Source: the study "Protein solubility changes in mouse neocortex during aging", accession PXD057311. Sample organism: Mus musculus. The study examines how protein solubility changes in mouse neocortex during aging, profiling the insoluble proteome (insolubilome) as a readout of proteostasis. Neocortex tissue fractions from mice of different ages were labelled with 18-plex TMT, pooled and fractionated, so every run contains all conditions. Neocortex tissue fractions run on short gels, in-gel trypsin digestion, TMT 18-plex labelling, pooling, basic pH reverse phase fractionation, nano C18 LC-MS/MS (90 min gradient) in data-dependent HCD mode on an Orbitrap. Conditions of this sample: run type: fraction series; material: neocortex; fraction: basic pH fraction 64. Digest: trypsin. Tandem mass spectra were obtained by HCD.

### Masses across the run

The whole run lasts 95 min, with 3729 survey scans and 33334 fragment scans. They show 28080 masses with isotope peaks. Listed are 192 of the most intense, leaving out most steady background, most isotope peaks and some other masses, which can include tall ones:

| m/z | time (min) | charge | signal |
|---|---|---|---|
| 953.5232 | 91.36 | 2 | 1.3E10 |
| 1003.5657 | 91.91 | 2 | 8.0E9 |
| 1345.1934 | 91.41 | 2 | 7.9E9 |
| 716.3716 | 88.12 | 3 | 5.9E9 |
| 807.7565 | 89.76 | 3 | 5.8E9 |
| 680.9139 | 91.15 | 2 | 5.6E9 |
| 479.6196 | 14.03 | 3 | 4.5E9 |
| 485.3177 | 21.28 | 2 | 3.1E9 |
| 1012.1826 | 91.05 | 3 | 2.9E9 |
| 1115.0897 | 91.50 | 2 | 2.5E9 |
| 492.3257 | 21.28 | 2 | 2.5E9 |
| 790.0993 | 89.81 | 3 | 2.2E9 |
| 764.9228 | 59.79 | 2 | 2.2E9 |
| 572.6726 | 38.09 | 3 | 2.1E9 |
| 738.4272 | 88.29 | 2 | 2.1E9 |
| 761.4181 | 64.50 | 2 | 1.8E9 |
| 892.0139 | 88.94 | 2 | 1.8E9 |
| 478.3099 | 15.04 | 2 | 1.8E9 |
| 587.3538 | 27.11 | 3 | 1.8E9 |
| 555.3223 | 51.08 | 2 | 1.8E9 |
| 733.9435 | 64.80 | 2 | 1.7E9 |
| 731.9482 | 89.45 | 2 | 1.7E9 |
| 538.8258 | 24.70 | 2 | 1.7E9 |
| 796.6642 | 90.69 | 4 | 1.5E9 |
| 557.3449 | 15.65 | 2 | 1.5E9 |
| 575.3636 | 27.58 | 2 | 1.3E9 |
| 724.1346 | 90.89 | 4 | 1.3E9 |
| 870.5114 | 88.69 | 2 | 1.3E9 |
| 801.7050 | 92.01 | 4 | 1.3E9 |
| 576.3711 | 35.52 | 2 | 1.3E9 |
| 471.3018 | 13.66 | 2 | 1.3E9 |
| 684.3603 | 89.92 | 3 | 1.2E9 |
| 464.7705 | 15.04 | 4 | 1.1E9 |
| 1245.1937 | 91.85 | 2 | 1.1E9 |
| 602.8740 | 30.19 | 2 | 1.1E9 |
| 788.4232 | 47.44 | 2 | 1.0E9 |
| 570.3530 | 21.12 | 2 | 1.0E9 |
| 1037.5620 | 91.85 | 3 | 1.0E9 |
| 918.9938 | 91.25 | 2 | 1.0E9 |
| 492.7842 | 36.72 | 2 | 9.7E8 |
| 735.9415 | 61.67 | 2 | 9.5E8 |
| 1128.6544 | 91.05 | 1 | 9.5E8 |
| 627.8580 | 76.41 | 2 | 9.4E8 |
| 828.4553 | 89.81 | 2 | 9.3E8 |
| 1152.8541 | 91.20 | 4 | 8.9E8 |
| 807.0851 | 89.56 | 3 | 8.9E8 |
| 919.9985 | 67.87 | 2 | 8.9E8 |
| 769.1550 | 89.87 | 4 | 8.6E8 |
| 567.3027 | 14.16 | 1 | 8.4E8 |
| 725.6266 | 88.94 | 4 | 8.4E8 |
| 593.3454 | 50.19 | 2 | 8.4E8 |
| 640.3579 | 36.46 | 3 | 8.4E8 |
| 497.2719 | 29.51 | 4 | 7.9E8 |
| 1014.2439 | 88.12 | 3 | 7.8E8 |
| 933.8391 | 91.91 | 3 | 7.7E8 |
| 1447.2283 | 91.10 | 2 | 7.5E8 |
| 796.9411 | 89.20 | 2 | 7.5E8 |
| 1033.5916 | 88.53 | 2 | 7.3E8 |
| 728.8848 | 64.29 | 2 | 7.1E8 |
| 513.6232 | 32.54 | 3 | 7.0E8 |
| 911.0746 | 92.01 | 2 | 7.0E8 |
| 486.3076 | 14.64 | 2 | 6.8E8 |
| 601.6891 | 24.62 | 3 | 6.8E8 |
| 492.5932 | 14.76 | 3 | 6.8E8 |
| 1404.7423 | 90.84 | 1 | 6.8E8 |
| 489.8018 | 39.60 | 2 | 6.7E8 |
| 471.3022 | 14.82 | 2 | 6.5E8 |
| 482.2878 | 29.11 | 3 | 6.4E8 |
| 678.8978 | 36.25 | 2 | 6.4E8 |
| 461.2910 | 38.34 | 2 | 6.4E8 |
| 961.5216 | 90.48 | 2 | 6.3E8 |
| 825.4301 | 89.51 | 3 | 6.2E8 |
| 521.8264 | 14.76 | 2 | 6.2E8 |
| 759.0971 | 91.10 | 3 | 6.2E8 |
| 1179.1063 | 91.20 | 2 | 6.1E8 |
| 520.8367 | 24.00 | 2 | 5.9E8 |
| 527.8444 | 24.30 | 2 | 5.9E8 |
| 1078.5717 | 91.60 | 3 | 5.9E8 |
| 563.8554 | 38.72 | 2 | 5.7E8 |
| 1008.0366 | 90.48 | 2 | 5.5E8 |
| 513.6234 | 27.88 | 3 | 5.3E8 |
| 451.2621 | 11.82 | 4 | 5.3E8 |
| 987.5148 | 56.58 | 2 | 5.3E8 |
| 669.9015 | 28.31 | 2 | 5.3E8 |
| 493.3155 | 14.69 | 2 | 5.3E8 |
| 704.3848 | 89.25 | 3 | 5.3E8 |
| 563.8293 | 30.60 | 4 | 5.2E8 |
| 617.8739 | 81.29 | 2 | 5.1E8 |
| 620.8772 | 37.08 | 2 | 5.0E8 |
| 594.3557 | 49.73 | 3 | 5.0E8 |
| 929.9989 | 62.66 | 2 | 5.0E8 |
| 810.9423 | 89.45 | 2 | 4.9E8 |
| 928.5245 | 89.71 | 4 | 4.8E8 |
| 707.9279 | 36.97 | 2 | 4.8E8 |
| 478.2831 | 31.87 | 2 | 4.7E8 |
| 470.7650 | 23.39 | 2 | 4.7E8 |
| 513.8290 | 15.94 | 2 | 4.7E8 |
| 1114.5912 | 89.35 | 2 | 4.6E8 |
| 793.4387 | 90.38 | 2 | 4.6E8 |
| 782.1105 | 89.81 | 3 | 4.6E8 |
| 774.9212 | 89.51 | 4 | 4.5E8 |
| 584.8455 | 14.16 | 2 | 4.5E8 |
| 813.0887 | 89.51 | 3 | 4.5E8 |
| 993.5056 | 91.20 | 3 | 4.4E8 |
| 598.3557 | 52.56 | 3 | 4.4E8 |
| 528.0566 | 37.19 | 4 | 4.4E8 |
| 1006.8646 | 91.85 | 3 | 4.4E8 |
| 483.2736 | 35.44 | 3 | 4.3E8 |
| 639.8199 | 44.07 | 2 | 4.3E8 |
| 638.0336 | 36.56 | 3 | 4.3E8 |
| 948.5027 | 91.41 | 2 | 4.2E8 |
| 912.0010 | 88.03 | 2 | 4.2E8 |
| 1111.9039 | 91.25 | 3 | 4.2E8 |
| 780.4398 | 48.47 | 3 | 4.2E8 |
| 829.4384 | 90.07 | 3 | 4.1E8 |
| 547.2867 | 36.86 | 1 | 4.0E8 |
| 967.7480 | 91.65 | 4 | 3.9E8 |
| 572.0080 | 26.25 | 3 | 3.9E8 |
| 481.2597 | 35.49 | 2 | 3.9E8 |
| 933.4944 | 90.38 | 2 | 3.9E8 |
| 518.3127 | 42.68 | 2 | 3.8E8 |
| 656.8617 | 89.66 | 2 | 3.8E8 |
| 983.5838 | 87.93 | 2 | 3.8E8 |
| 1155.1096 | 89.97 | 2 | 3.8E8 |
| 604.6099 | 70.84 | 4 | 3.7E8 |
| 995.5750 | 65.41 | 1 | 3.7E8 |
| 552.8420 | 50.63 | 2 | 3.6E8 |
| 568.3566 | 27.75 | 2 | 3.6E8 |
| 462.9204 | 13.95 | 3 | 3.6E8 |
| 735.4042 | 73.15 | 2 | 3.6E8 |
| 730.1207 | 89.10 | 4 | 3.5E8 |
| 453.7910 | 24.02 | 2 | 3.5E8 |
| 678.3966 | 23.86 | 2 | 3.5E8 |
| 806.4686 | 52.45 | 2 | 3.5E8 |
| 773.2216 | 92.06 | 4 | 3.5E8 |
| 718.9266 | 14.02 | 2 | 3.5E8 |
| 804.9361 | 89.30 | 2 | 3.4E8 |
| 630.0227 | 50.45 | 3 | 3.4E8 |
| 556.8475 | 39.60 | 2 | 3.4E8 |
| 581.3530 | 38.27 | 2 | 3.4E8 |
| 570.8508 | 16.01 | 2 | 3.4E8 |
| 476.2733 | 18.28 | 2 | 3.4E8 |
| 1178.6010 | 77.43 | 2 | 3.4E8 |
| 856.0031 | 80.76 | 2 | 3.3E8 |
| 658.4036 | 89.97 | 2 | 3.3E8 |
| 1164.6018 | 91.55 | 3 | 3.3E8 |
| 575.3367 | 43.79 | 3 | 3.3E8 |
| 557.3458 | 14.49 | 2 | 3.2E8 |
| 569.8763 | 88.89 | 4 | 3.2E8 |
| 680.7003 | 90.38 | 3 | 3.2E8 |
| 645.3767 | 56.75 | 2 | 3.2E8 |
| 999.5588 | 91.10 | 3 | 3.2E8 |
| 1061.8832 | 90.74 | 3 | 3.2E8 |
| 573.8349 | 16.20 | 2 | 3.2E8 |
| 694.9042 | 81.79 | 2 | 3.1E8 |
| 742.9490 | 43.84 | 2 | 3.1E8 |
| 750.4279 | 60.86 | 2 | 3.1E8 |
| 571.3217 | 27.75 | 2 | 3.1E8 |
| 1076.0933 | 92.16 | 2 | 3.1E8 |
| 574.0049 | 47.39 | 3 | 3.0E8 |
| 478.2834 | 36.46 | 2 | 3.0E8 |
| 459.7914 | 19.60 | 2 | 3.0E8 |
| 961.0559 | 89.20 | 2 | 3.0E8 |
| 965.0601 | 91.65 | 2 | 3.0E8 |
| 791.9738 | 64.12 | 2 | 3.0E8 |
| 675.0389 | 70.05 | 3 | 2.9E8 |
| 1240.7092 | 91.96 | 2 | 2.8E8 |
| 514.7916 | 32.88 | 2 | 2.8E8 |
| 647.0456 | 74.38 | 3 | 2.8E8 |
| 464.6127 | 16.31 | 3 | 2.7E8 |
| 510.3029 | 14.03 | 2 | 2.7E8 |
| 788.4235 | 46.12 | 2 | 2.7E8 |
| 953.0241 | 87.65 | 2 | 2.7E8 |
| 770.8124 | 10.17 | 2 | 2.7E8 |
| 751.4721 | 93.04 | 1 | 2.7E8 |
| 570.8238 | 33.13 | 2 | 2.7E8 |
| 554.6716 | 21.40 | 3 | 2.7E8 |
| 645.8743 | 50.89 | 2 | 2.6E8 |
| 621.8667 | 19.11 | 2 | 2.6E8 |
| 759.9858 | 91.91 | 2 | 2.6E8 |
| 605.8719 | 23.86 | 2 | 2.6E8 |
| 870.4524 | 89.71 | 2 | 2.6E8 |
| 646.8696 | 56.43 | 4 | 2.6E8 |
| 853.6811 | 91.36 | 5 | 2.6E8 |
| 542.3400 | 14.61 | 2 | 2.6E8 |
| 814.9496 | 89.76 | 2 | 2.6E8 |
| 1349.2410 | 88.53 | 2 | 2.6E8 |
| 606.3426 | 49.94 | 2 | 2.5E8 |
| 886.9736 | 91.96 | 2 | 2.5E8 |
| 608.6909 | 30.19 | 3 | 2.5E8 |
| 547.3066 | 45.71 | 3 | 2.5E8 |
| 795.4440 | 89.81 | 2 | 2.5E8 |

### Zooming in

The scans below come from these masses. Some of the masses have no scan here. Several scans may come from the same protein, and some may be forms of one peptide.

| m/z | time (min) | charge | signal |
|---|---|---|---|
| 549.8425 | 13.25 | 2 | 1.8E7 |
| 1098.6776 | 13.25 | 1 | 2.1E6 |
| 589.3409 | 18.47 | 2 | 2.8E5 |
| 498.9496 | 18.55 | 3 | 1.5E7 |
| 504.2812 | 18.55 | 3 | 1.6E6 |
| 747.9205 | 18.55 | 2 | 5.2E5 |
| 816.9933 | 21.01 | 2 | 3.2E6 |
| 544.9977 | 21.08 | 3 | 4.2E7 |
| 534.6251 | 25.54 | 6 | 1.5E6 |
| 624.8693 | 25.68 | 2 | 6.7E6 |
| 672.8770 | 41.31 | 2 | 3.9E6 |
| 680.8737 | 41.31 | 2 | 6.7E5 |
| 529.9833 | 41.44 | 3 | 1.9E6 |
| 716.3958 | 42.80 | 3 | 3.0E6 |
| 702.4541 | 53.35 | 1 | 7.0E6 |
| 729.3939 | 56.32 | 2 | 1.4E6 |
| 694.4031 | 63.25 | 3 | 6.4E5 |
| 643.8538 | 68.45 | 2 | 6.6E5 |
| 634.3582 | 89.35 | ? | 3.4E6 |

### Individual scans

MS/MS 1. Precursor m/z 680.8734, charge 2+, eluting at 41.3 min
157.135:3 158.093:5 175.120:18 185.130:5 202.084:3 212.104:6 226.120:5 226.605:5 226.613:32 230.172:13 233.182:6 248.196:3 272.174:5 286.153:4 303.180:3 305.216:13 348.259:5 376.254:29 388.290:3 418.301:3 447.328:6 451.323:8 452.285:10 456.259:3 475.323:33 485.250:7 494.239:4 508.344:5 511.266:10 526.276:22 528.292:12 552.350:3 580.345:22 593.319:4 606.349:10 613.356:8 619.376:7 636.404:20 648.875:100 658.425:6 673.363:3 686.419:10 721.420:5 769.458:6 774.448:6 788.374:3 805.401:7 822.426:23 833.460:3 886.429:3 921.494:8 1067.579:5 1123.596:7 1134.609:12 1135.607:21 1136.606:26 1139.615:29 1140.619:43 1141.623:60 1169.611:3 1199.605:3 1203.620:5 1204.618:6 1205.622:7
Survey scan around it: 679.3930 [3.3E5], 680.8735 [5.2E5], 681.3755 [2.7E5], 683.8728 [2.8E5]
Leading candidate: [+304.2071]-AVPNM[+15.9949]PQQR
Match confidence: 99%
From: Ataxin 2 (Atxn2, F6V8M6)
Fragment annotation: y1-NH3 at 158.093, y1 at 175.120, y2-NH3 at 286.153, y2 at 303.180, cleaved tag at 305.216, a1 at 348.259, b1 at 376.254, a2 at 447.328, b2 at 475.323, y4-NH3 at 511.266, y4 at 528.292, p-CH4SO^2 at 648.875, a4 at 658.425, b4 at 686.419, b5-CH4SO at 769.458, y7-CH4SO at 822.426, b5 at 833.460, y7 at 886.429, y8-CH4SO at 921.494, b8-NH3 at 1169.611

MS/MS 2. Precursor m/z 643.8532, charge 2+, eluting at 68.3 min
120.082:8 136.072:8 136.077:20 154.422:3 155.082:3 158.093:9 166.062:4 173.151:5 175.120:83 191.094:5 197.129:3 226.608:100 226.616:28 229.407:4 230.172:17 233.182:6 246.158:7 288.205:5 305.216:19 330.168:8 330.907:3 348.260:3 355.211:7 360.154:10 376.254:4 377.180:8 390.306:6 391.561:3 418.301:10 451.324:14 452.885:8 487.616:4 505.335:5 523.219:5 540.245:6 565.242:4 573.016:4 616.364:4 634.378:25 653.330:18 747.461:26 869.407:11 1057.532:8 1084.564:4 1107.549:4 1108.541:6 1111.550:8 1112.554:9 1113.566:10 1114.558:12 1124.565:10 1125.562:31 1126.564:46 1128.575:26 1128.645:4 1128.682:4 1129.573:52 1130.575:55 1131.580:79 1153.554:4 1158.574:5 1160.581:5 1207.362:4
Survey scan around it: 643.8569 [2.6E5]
Leading candidate: [+304.2071]-LSEIYSDR
Match confidence: 99%
From: E3 ubiquitin-protein ligase TRIM33 (Trim33, Q99PP7)
Fragment annotation: imm(Y) at 136.077, y1-NH3 at 158.093, y1 at 175.120, cleaved tag at 305.216, int SEI at 330.168, y3-NH3 at 360.154, y3 at 377.180, a1 at 390.306, b1 at 418.301, b2 at 505.335, y4-NH3 at 523.219, y4 at 540.245, b3-H2O at 616.364, b3 at 634.378, y5 at 653.330, b4 at 747.461, y7 at 869.407

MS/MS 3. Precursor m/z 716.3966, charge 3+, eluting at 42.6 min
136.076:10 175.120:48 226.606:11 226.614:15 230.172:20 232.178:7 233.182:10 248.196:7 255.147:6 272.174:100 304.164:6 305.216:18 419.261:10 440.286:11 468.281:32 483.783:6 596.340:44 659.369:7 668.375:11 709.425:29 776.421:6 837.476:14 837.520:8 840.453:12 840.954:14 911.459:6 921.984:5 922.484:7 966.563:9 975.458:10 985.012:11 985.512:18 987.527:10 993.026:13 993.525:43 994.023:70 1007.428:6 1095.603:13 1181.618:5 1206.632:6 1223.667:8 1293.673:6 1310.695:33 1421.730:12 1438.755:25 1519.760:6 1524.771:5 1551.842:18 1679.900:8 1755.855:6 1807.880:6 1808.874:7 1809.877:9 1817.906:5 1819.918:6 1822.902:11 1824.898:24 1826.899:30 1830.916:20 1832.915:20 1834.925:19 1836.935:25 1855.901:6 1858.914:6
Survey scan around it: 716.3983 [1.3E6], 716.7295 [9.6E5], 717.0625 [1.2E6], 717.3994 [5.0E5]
Leading candidate: [+304.2071]-YQLQSQEETK[+304.2071]ER
Match confidence: 99%
From: Neuron navigator 1 (Nav1, Q8CH77)
Fragment annotation: imm(Y) at 136.076, y1 at 175.120, y2 at 304.164, cleaved tag at 305.216, y4^2 at 419.261, a1 at 440.286, b1 at 468.281, y5^2 at 483.783, b2 at 596.340, b3 at 709.425, y10^2 at 776.421, y4 at 837.520, y11^2 at 840.453, y11^2+i at 840.954, y5 at 966.563, y6 at 1095.603, b7 at 1181.618, y7-NH3 at 1206.632, y7 at 1223.667, y8-NH3 at 1293.673, y8 at 1310.695, y9-NH3 at 1421.730, y9 at 1438.755, y10 at 1551.842, y11 at 1679.900

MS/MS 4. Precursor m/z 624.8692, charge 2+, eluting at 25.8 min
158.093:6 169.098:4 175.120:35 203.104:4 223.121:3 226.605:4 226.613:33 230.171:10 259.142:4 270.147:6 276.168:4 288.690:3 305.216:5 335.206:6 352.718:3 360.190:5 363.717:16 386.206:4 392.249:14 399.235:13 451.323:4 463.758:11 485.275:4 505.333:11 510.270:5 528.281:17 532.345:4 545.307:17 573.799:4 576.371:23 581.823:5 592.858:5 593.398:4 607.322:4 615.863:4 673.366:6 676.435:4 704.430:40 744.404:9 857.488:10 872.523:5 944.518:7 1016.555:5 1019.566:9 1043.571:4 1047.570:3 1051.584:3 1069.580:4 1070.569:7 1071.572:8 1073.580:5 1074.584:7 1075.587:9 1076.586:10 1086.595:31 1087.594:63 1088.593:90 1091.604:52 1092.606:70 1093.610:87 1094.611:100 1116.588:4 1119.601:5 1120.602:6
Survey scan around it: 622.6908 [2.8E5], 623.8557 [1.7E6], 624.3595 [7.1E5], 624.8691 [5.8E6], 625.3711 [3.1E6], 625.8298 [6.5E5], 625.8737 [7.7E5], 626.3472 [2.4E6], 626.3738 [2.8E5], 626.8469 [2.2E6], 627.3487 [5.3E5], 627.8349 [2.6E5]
Leading candidate: [+304.2071]-SLAQPATTR
Match confidence: 99%
From: Protein MTSS 2 (Mtss2, Q6P9S0)
Fragment annotation: y1-NH3 at 158.093, y1 at 175.120, y2-NH3 at 259.142, int PAT at 270.147, y2 at 276.168, cleaved tag at 305.216, y3-NH3 at 360.190, b1 at 392.249, b2 at 505.333, y5-NH3 at 528.281, y5 at 545.307, b3 at 576.371, p-H2O^2 at 615.863, y6 at 673.366, a4 at 676.435, b4 at 704.430, y7 at 744.404, y8 at 857.488, b6 at 872.523

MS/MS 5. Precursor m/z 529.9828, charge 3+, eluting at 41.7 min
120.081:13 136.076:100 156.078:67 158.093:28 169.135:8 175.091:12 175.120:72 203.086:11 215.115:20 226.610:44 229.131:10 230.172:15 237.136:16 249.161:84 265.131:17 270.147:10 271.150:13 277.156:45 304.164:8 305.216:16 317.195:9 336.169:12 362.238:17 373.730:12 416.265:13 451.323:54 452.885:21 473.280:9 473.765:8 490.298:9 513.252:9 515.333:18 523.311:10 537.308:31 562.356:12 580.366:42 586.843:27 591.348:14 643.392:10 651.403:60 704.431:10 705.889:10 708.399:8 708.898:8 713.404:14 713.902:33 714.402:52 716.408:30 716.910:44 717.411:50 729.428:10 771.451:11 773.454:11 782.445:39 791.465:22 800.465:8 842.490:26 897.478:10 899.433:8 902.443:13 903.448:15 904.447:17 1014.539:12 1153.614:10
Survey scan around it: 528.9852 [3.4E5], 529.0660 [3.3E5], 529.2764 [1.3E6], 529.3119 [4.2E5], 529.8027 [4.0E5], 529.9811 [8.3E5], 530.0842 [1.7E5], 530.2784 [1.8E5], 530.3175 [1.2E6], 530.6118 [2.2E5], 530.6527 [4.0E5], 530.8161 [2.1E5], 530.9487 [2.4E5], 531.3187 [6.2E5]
Leading candidate: [+304.2071]-LRGDAQQVVAAR
Match confidence: 99%
From: Kinase (Itpkb, B2RXC2)
Fragment annotation: y1-NH3 at 158.093, y1 at 175.120, y2-NH3 at 229.131, cleaved tag at 305.216, y3 at 317.195, b4^2 at 373.730, y4 at 416.265, b6^2 at 473.280, y5 at 515.333, b7^2 at 537.308, b8^2 at 586.843, y6 at 643.392, b4-NH3 at 729.428, y7 at 771.451, b5-NH3 at 800.465, y8 at 842.490, y10 at 1014.539, y11-NH3 at 1153.614

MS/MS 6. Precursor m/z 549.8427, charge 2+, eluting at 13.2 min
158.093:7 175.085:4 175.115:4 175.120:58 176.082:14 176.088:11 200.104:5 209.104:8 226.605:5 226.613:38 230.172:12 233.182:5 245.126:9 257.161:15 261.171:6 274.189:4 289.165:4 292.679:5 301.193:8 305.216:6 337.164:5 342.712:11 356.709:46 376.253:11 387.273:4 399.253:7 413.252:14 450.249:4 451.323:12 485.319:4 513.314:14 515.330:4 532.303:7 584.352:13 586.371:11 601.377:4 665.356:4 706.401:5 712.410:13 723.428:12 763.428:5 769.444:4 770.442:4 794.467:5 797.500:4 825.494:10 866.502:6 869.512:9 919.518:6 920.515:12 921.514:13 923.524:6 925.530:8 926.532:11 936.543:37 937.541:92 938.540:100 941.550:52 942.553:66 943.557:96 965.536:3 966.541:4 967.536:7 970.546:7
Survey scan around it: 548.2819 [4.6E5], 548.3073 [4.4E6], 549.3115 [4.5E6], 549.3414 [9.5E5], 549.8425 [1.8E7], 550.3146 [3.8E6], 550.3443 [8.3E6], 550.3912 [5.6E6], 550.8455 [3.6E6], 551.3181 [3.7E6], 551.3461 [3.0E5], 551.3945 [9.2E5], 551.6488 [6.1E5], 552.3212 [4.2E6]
Leading candidate: [+304.2071]-AHAQLVR
Match confidence: 99%
From: Guanine nucleotide-binding protein G(q) subunit alpha (Gnaq, P21279)
Fragment annotation: y1-NH3 at 158.093, y1 at 175.120, y2-NH3 at 257.161, y2 at 274.189, cleaved tag at 305.216, int HAQ at 337.164, b4^2 at 356.709, b1 at 376.253, y3 at 387.273, b5^2 at 413.252, int HAQL at 450.249, a2 at 485.319, b2 at 513.314, y4 at 515.330, b3 at 584.352, y5 at 586.371, y6-NH3 at 706.401, b4 at 712.410, y6 at 723.428, a5 at 797.500, b5 at 825.494

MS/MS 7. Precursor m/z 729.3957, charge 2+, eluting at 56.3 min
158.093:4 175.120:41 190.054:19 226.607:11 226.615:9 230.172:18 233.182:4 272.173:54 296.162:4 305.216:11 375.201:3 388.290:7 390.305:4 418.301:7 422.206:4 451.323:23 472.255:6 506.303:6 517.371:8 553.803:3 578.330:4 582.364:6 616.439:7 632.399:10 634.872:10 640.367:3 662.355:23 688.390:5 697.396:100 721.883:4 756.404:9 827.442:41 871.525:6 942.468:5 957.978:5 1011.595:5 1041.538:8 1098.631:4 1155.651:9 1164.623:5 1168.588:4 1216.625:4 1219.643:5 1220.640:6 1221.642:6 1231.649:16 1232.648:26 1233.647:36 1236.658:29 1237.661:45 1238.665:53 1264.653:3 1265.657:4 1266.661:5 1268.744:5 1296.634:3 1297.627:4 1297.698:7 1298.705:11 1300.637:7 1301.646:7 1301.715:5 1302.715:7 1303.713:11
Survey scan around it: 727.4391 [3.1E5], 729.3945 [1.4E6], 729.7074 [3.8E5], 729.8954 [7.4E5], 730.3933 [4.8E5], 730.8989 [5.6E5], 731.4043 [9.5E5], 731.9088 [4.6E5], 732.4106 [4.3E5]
Leading candidate: [+42.0106]-M[+15.9949]LGSGFK[+304.2071]AER
Match confidence: 90%
From: IST1 homolog (Ist1, Q9CX00)
Fragment annotation: y1-NH3 at 158.093, y1 at 175.120, b1 at 190.054, b3-CH4SO at 296.162, cleaved tag at 305.216, y3 at 375.201, y6^2 at 506.303, y8^2 at 578.330, y9^2 at 634.872, p-CH4SO^2 at 697.396, y6 at 1011.595, y7 at 1098.631, y8 at 1155.651, b9-H2O at 1265.657, b9-H2O+i at 1266.661, y9 at 1268.744

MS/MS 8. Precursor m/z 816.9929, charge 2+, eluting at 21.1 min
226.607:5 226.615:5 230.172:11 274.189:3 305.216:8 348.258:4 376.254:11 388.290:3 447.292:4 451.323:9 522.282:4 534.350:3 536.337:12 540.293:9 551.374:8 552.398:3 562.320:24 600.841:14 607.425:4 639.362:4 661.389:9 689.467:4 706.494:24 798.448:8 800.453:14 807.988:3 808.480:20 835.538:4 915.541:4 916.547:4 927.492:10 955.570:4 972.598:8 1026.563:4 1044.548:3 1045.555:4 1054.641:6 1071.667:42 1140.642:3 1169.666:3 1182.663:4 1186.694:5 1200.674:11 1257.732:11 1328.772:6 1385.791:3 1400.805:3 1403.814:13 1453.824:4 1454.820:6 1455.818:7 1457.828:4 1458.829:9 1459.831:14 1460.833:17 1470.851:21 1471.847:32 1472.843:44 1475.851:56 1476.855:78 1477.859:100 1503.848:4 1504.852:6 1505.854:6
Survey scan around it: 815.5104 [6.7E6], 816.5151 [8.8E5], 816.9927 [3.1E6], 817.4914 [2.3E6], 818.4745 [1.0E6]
Leading candidate: [+304.2071]-AADVHEVRK[+304.2071]
Match confidence: 99%
From: Pyruvate kinase PKM (Pkm, P52480)
Fragment annotation: cleaved tag at 305.216, a1 at 348.258, b1 at 376.254, b2 at 447.292, y1 at 451.323, int HEVR at 522.282, y6^2 at 536.337, b3 at 562.320, y2 at 607.425, b4 at 661.389, y3-NH3 at 689.467, y3 at 706.494, b5 at 798.448, p-H2O^2 at 807.988, p-NH3^2 at 808.480, y4 at 835.538, b6 at 927.492, y5-NH3 at 955.570, y5 at 972.598, b7 at 1026.563, y6-NH3 at 1054.641, y6 at 1071.667, y7-NH3 at 1169.666, b8 at 1182.663, y7 at 1186.694, y8 at 1257.732

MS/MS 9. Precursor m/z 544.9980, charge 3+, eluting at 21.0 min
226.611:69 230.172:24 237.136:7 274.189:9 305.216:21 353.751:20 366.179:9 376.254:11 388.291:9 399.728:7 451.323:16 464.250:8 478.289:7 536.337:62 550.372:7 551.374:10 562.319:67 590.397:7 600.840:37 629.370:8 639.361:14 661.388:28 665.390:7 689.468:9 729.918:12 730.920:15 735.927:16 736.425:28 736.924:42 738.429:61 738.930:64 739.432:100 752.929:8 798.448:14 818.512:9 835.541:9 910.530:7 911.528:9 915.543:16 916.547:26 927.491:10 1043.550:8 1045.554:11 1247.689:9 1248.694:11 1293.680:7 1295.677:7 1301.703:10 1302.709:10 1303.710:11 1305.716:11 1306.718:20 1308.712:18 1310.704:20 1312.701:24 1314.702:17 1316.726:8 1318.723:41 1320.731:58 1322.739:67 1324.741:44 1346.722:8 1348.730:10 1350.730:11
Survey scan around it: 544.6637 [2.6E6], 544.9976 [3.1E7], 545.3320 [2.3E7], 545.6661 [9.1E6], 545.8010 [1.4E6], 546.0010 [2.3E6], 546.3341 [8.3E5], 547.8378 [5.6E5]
Same neutral mass as scan 8, in a different charge state and at about the same time. Recurring here: that scan's b1, b3, b4, b5, b6, y1, y4 and y6^2.
Leading candidate: [+304.2071]-AADVHEVRK[+304.2071]
Match confidence: 99%
From: Pyruvate kinase PKM (Pkm, P52480)
Fragment annotation: cleaved tag at 305.216, y3^2 at 353.751, int VHE at 366.179, b1 at 376.254, b5^2 at 399.728, y1 at 451.323, b6^2 at 464.250, y5-NH3^2 at 478.289, y6^2 at 536.337, b3 at 562.319, y2-NH3 at 590.397, y8^2 at 629.370, b4 at 661.388, y3-NH3 at 689.468, b5 at 798.448, y4-NH3 at 818.512, y4 at 835.541, b6 at 927.491

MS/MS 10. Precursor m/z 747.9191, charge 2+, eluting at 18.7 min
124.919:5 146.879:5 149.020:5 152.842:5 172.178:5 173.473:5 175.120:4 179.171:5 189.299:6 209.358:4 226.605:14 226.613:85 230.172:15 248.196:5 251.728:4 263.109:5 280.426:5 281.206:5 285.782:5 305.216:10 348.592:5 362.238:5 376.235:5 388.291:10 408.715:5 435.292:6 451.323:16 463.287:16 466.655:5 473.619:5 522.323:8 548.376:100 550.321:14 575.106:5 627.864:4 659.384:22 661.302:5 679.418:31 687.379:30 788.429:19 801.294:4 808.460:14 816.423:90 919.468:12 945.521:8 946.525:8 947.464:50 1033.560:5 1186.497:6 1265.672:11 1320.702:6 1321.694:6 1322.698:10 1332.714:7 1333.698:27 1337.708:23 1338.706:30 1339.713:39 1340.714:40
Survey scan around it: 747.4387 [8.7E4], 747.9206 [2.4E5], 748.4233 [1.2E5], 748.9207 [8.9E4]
Leading candidate: [+304.2071]-GTSHEMPK[+304.2071]
Match confidence: 99%
From: Kinesin-like protein KIF3B (Kif3b, Q61771)
Fragment annotation: cleaved tag at 305.216, b1 at 362.238, b5^2 at 408.715, a2 at 435.292, y1 at 451.323, b2 at 463.287, a3 at 522.323, y2 at 548.376, b3 at 550.321, a4 at 659.384, y3 at 679.418, b4 at 687.379, a5 at 788.429, y4 at 808.460, b5 at 816.423, a6 at 919.468, y5 at 945.521, y5+i at 946.525, b6 at 947.464

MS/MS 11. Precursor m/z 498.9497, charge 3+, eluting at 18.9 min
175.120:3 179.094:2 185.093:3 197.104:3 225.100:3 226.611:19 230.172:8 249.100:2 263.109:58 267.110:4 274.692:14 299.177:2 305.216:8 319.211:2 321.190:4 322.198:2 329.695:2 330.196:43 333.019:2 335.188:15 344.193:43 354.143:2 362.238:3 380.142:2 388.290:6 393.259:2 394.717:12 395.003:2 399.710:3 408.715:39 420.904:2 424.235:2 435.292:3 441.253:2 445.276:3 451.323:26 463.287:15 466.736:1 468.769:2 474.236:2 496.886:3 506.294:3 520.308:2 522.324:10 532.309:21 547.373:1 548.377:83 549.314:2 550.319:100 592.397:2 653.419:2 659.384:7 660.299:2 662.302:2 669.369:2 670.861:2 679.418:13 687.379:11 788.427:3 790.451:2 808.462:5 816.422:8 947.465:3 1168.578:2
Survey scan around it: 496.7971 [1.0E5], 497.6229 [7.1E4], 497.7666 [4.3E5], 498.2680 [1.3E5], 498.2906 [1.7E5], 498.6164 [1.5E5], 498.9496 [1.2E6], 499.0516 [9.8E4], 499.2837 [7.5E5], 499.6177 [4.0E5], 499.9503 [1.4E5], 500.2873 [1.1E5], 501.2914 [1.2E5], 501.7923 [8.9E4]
The same neutral mass as scan 10, in a different charge state and at about the same time. Recurring here: that scan's b4, b5, b5^2, b6, y1, y2, y3 and y4.
Leading candidate: [+304.2071]-GTSHEMPK[+304.2071]
Match confidence: 99%
From: Kinesin-like protein KIF3B (Kif3b, Q61771)
Fragment annotation: int SH-CO at 197.104, int SH at 225.100, int HE-H2O at 249.100, int HE at 267.110, y2^2 at 274.692, cleaved tag at 305.216, b4-H2O^2 at 335.188, b4^2 at 344.193, int SHE at 354.143, b1 at 362.238, b5-H2O^2 at 399.710, b5^2 at 408.715, a2 at 435.292, b2-H2O at 445.276, y1 at 451.323, b2 at 463.287, b6^2 at 474.236, a3 at 522.324, b3-H2O at 532.309, y2 at 548.377, b3 at 550.319, a4 at 659.384, b4-H2O at 669.369, y3 at 679.418, b4 at 687.379, a5 at 788.427, y4-H2O at 790.451, y4 at 808.462, b5 at 816.422, b6 at 947.465

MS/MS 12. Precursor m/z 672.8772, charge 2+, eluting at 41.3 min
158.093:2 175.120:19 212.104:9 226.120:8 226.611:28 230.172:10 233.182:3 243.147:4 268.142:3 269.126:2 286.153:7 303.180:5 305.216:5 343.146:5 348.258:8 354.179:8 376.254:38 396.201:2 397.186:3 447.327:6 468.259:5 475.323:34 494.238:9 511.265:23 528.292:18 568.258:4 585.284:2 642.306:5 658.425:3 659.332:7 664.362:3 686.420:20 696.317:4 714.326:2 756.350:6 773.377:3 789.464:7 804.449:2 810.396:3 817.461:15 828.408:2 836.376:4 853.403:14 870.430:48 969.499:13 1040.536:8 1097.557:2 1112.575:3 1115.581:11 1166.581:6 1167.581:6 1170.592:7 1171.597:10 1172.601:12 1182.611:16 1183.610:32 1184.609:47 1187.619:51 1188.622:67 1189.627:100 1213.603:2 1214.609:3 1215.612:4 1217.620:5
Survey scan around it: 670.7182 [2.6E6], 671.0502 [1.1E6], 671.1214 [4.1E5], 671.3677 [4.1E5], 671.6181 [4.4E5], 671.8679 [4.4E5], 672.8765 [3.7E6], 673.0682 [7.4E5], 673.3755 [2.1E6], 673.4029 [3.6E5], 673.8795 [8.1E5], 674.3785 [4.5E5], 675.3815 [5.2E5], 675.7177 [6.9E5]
Against scan 1, this peptide measures about 15.99 Da lighter. The peaks in common include scan 1's b1, b2, b4, y1, y2 and y4. Moved by the same mass: scan 1's b5 to 817.461, y7 to 870.430.
Leading candidate: [+304.2071]-AVPNMPQQR
Match confidence: 99%
From: Ataxin 2 (Atxn2, F6V8M6)
Fragment annotation: y1-NH3 at 158.093, y1 at 175.120, y2-NH3 at 286.153, y2 at 303.180, cleaved tag at 305.216, int PNM at 343.146, a1 at 348.258, int PQQ at 354.179, b1 at 376.254, a2 at 447.327, b2 at 475.323, y4-NH3 at 511.265, y4 at 528.292, int PNMPQ at 568.258, y5-NH3 at 642.306, a4 at 658.425, y5 at 659.332, p-NH3^2 at 664.362, b4 at 686.420, int PNMPQQ at 696.317, y6-NH3 at 756.350, y6 at 773.377, a5 at 789.464, b5 at 817.461, y7-NH3 at 853.403, y7 at 870.430, y8 at 969.499

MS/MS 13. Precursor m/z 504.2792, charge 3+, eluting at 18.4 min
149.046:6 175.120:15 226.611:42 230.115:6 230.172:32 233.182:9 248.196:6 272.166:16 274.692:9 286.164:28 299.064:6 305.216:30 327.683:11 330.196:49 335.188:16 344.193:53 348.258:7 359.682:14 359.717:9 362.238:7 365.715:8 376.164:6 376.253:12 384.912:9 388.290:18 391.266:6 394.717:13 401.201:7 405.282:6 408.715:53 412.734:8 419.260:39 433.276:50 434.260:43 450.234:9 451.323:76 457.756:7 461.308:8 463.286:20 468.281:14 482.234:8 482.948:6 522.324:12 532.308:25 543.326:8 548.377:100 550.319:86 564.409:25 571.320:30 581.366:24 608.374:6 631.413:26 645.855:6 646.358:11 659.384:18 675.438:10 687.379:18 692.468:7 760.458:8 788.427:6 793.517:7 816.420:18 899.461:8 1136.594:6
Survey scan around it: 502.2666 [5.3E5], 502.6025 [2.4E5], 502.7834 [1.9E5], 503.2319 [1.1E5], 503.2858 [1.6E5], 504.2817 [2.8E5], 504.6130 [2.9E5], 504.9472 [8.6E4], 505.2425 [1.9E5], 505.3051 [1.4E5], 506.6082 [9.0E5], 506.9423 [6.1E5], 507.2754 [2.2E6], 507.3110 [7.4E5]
Compared with scan 11, the neutral mass is about 15.99 Da heavier. The peaks in common include that scan's b3, b4, b4^2, b5, b5^2, y1, y2 and y2^2. Shifted by that mass, divided by the ion's charge: scan 11's b6^2 to 482.234.
Leading candidate: [+304.2071]-GTSHEM[+15.9949]PK[+304.2071]
Match confidence: 99%
From: Kinesin-like protein KIF3B (Kif3b, Q61771)
Fragment annotation: y2^2 at 274.692, cleaved tag at 305.216, b4-H2O^2 at 335.188, b4^2 at 344.193, b1 at 362.238, b5^2 at 408.715, y4^2 at 412.734, y1 at 451.323, b2 at 463.286, b6^2 at 482.234, p-CH4SO^3 at 482.948, a3 at 522.324, b3-H2O at 532.308, y2 at 548.377, b3 at 550.319, y3-CH4SO at 631.413, a4 at 659.384, b4 at 687.379, y4-CH4SO at 760.458, a5 at 788.427, b5 at 816.420, b6-CH4SO at 899.461

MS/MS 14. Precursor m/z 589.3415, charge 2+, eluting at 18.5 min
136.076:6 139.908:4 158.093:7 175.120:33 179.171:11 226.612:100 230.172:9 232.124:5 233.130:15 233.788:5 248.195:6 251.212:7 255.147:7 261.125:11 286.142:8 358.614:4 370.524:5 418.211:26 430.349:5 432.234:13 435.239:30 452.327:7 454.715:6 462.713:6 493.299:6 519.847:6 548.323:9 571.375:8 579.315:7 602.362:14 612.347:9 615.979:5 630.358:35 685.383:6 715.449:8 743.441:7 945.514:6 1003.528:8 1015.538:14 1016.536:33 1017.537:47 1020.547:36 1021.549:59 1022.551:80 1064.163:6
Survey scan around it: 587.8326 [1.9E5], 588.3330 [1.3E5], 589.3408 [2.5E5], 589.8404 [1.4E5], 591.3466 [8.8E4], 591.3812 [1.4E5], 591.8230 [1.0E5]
Leading candidate: [+304.2071]-STHIPYR
Match confidence: 95%
From: Kinesin-like protein KIF3B (Kif3b, Q61771) (or a close relative)
Fragment annotation: imm(Y) at 136.076, y1-NH3 at 158.093, y1 at 175.120, y3-NH3 at 418.211, y3 at 435.239, b2 at 493.299, y4 at 548.323, a3 at 602.362, b3-H2O at 612.347, b3 at 630.358, y5 at 685.383, a4 at 715.449, b4 at 743.441

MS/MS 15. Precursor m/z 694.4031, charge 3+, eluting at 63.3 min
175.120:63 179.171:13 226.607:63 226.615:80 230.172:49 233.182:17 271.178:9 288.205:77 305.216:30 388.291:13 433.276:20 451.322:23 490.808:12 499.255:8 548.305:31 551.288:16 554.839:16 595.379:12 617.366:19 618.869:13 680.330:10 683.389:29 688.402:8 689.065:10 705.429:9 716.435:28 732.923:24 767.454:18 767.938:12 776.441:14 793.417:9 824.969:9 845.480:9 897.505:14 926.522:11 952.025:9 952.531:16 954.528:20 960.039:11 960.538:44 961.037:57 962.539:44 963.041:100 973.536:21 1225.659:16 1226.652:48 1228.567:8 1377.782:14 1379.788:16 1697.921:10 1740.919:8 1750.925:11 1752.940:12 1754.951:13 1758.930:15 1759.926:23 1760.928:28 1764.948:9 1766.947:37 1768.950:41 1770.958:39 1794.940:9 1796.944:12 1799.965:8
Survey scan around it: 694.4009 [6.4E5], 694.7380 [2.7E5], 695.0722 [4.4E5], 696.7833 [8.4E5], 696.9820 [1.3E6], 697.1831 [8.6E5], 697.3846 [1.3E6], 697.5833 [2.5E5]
Leading candidate: [+304.2071]-QDK[+304.2071]QQEVSLELR
Match confidence: 99%
From: Hyaluronan and proteoglycan link protein 3 (Hapln3, Q80WM5)
Fragment annotation: y1 at 175.120, y2-NH3 at 271.178, y2 at 288.205, cleaved tag at 305.216, b1 at 433.276, b3^2 at 490.808, b2 at 548.305, b4^2 at 554.839, y5 at 617.366, b5^2 at 618.869, b6^2 at 683.389, p-H2O^3 at 688.402, y6 at 716.435, b7^2 at 732.923, y10^2 at 767.454, b8^2 at 776.441, y11^2 at 824.969, y7 at 845.480, b10^2 at 897.505, y8 at 973.536

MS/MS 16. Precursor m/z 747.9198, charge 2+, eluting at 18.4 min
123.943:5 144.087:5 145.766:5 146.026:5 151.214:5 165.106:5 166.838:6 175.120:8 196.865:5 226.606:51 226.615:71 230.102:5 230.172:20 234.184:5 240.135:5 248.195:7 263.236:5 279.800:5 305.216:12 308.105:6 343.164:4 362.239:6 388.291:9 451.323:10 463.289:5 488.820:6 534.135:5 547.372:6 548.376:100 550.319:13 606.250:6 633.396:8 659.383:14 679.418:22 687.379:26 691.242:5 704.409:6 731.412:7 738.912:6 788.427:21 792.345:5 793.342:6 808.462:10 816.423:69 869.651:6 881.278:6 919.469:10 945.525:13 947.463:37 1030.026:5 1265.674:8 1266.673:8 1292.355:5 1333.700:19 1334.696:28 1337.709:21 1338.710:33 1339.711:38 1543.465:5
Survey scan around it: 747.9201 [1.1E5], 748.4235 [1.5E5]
Same precursor as scan 10 and at about the same time. Recurring here: scan 10's b4, b5, b6, y1, y2, y3, y4 and y5.
Leading candidate: [+304.2071]-GTSHEMPK[+304.2071]
Match confidence: 99%
From: Kinesin-like protein KIF3B (Kif3b, Q61771)
Fragment annotation: cleaved tag at 305.216, b1 at 362.239, y1 at 451.323, b2 at 463.289, y2 at 548.376, b3 at 550.319, a4 at 659.383, y3 at 679.418, b4 at 687.379, p-H2O^2 at 738.912, a5 at 788.427, y4 at 808.462, b5 at 816.423, a6 at 919.469, y5 at 945.525, b6 at 947.463

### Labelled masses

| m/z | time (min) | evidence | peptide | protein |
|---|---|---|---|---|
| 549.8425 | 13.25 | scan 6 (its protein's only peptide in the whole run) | [+304.2071]-AHAQLVR | Gnaq (rests on one peptide) |
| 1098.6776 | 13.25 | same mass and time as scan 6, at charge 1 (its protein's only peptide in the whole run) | [+304.2071]-AHAQLVR | Gnaq (rests on one peptide) |
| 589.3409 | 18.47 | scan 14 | [+304.2071]-STHIPYR | Kif3b (or a close relative) |
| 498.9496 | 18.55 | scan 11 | [+304.2071]-GTSHEMPK[+304.2071] | Kif3b |
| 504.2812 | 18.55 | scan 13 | [+304.2071]-GTSHEM[+15.9949]PK[+304.2071] | Kif3b |
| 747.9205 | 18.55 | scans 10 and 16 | [+304.2071]-GTSHEMPK[+304.2071] | Kif3b |
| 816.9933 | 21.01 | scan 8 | [+304.2071]-AADVHEVRK[+304.2071] | Pkm |
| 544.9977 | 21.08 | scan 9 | [+304.2071]-AADVHEVRK[+304.2071] | Pkm |
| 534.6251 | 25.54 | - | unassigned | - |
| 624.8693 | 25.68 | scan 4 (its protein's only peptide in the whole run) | [+304.2071]-SLAQPATTR | Mtss2 (rests on one peptide) |
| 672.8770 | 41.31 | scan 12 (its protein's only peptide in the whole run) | [+304.2071]-AVPNMPQQR | Atxn2 (rests on one peptide) |
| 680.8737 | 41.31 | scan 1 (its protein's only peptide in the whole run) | [+304.2071]-AVPNM[+15.9949]PQQR | Atxn2 (rests on one peptide) |
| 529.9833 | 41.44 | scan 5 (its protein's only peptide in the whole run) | [+304.2071]-LRGDAQQVVAAR | Itpkb (rests on one peptide) |
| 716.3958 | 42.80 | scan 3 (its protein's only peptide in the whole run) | [+304.2071]-YQLQSQEETK[+304.2071]ER | Nav1 (rests on one peptide) |
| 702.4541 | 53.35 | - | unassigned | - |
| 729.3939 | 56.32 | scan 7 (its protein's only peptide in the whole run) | [+42.0106]-M[+15.9949]LGSGFK[+304.2071]AER | Ist1 (rests on one peptide) |
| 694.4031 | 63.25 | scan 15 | [+304.2071]-QDK[+304.2071]QQEVSLELR | Hapln3 |
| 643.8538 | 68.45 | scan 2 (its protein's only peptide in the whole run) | [+304.2071]-LSEIYSDR | Trim33 (rests on one peptide) |
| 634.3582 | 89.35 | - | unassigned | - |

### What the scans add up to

- Scans 10, 11, 13, 14 and 16: 2 peptides of Kinesin-like protein KIF3B (Kif3b, Q61771). These scans cover residues 48-55 and 287-293 of its 747 residues. 1 of the peptides could also come from a close relative.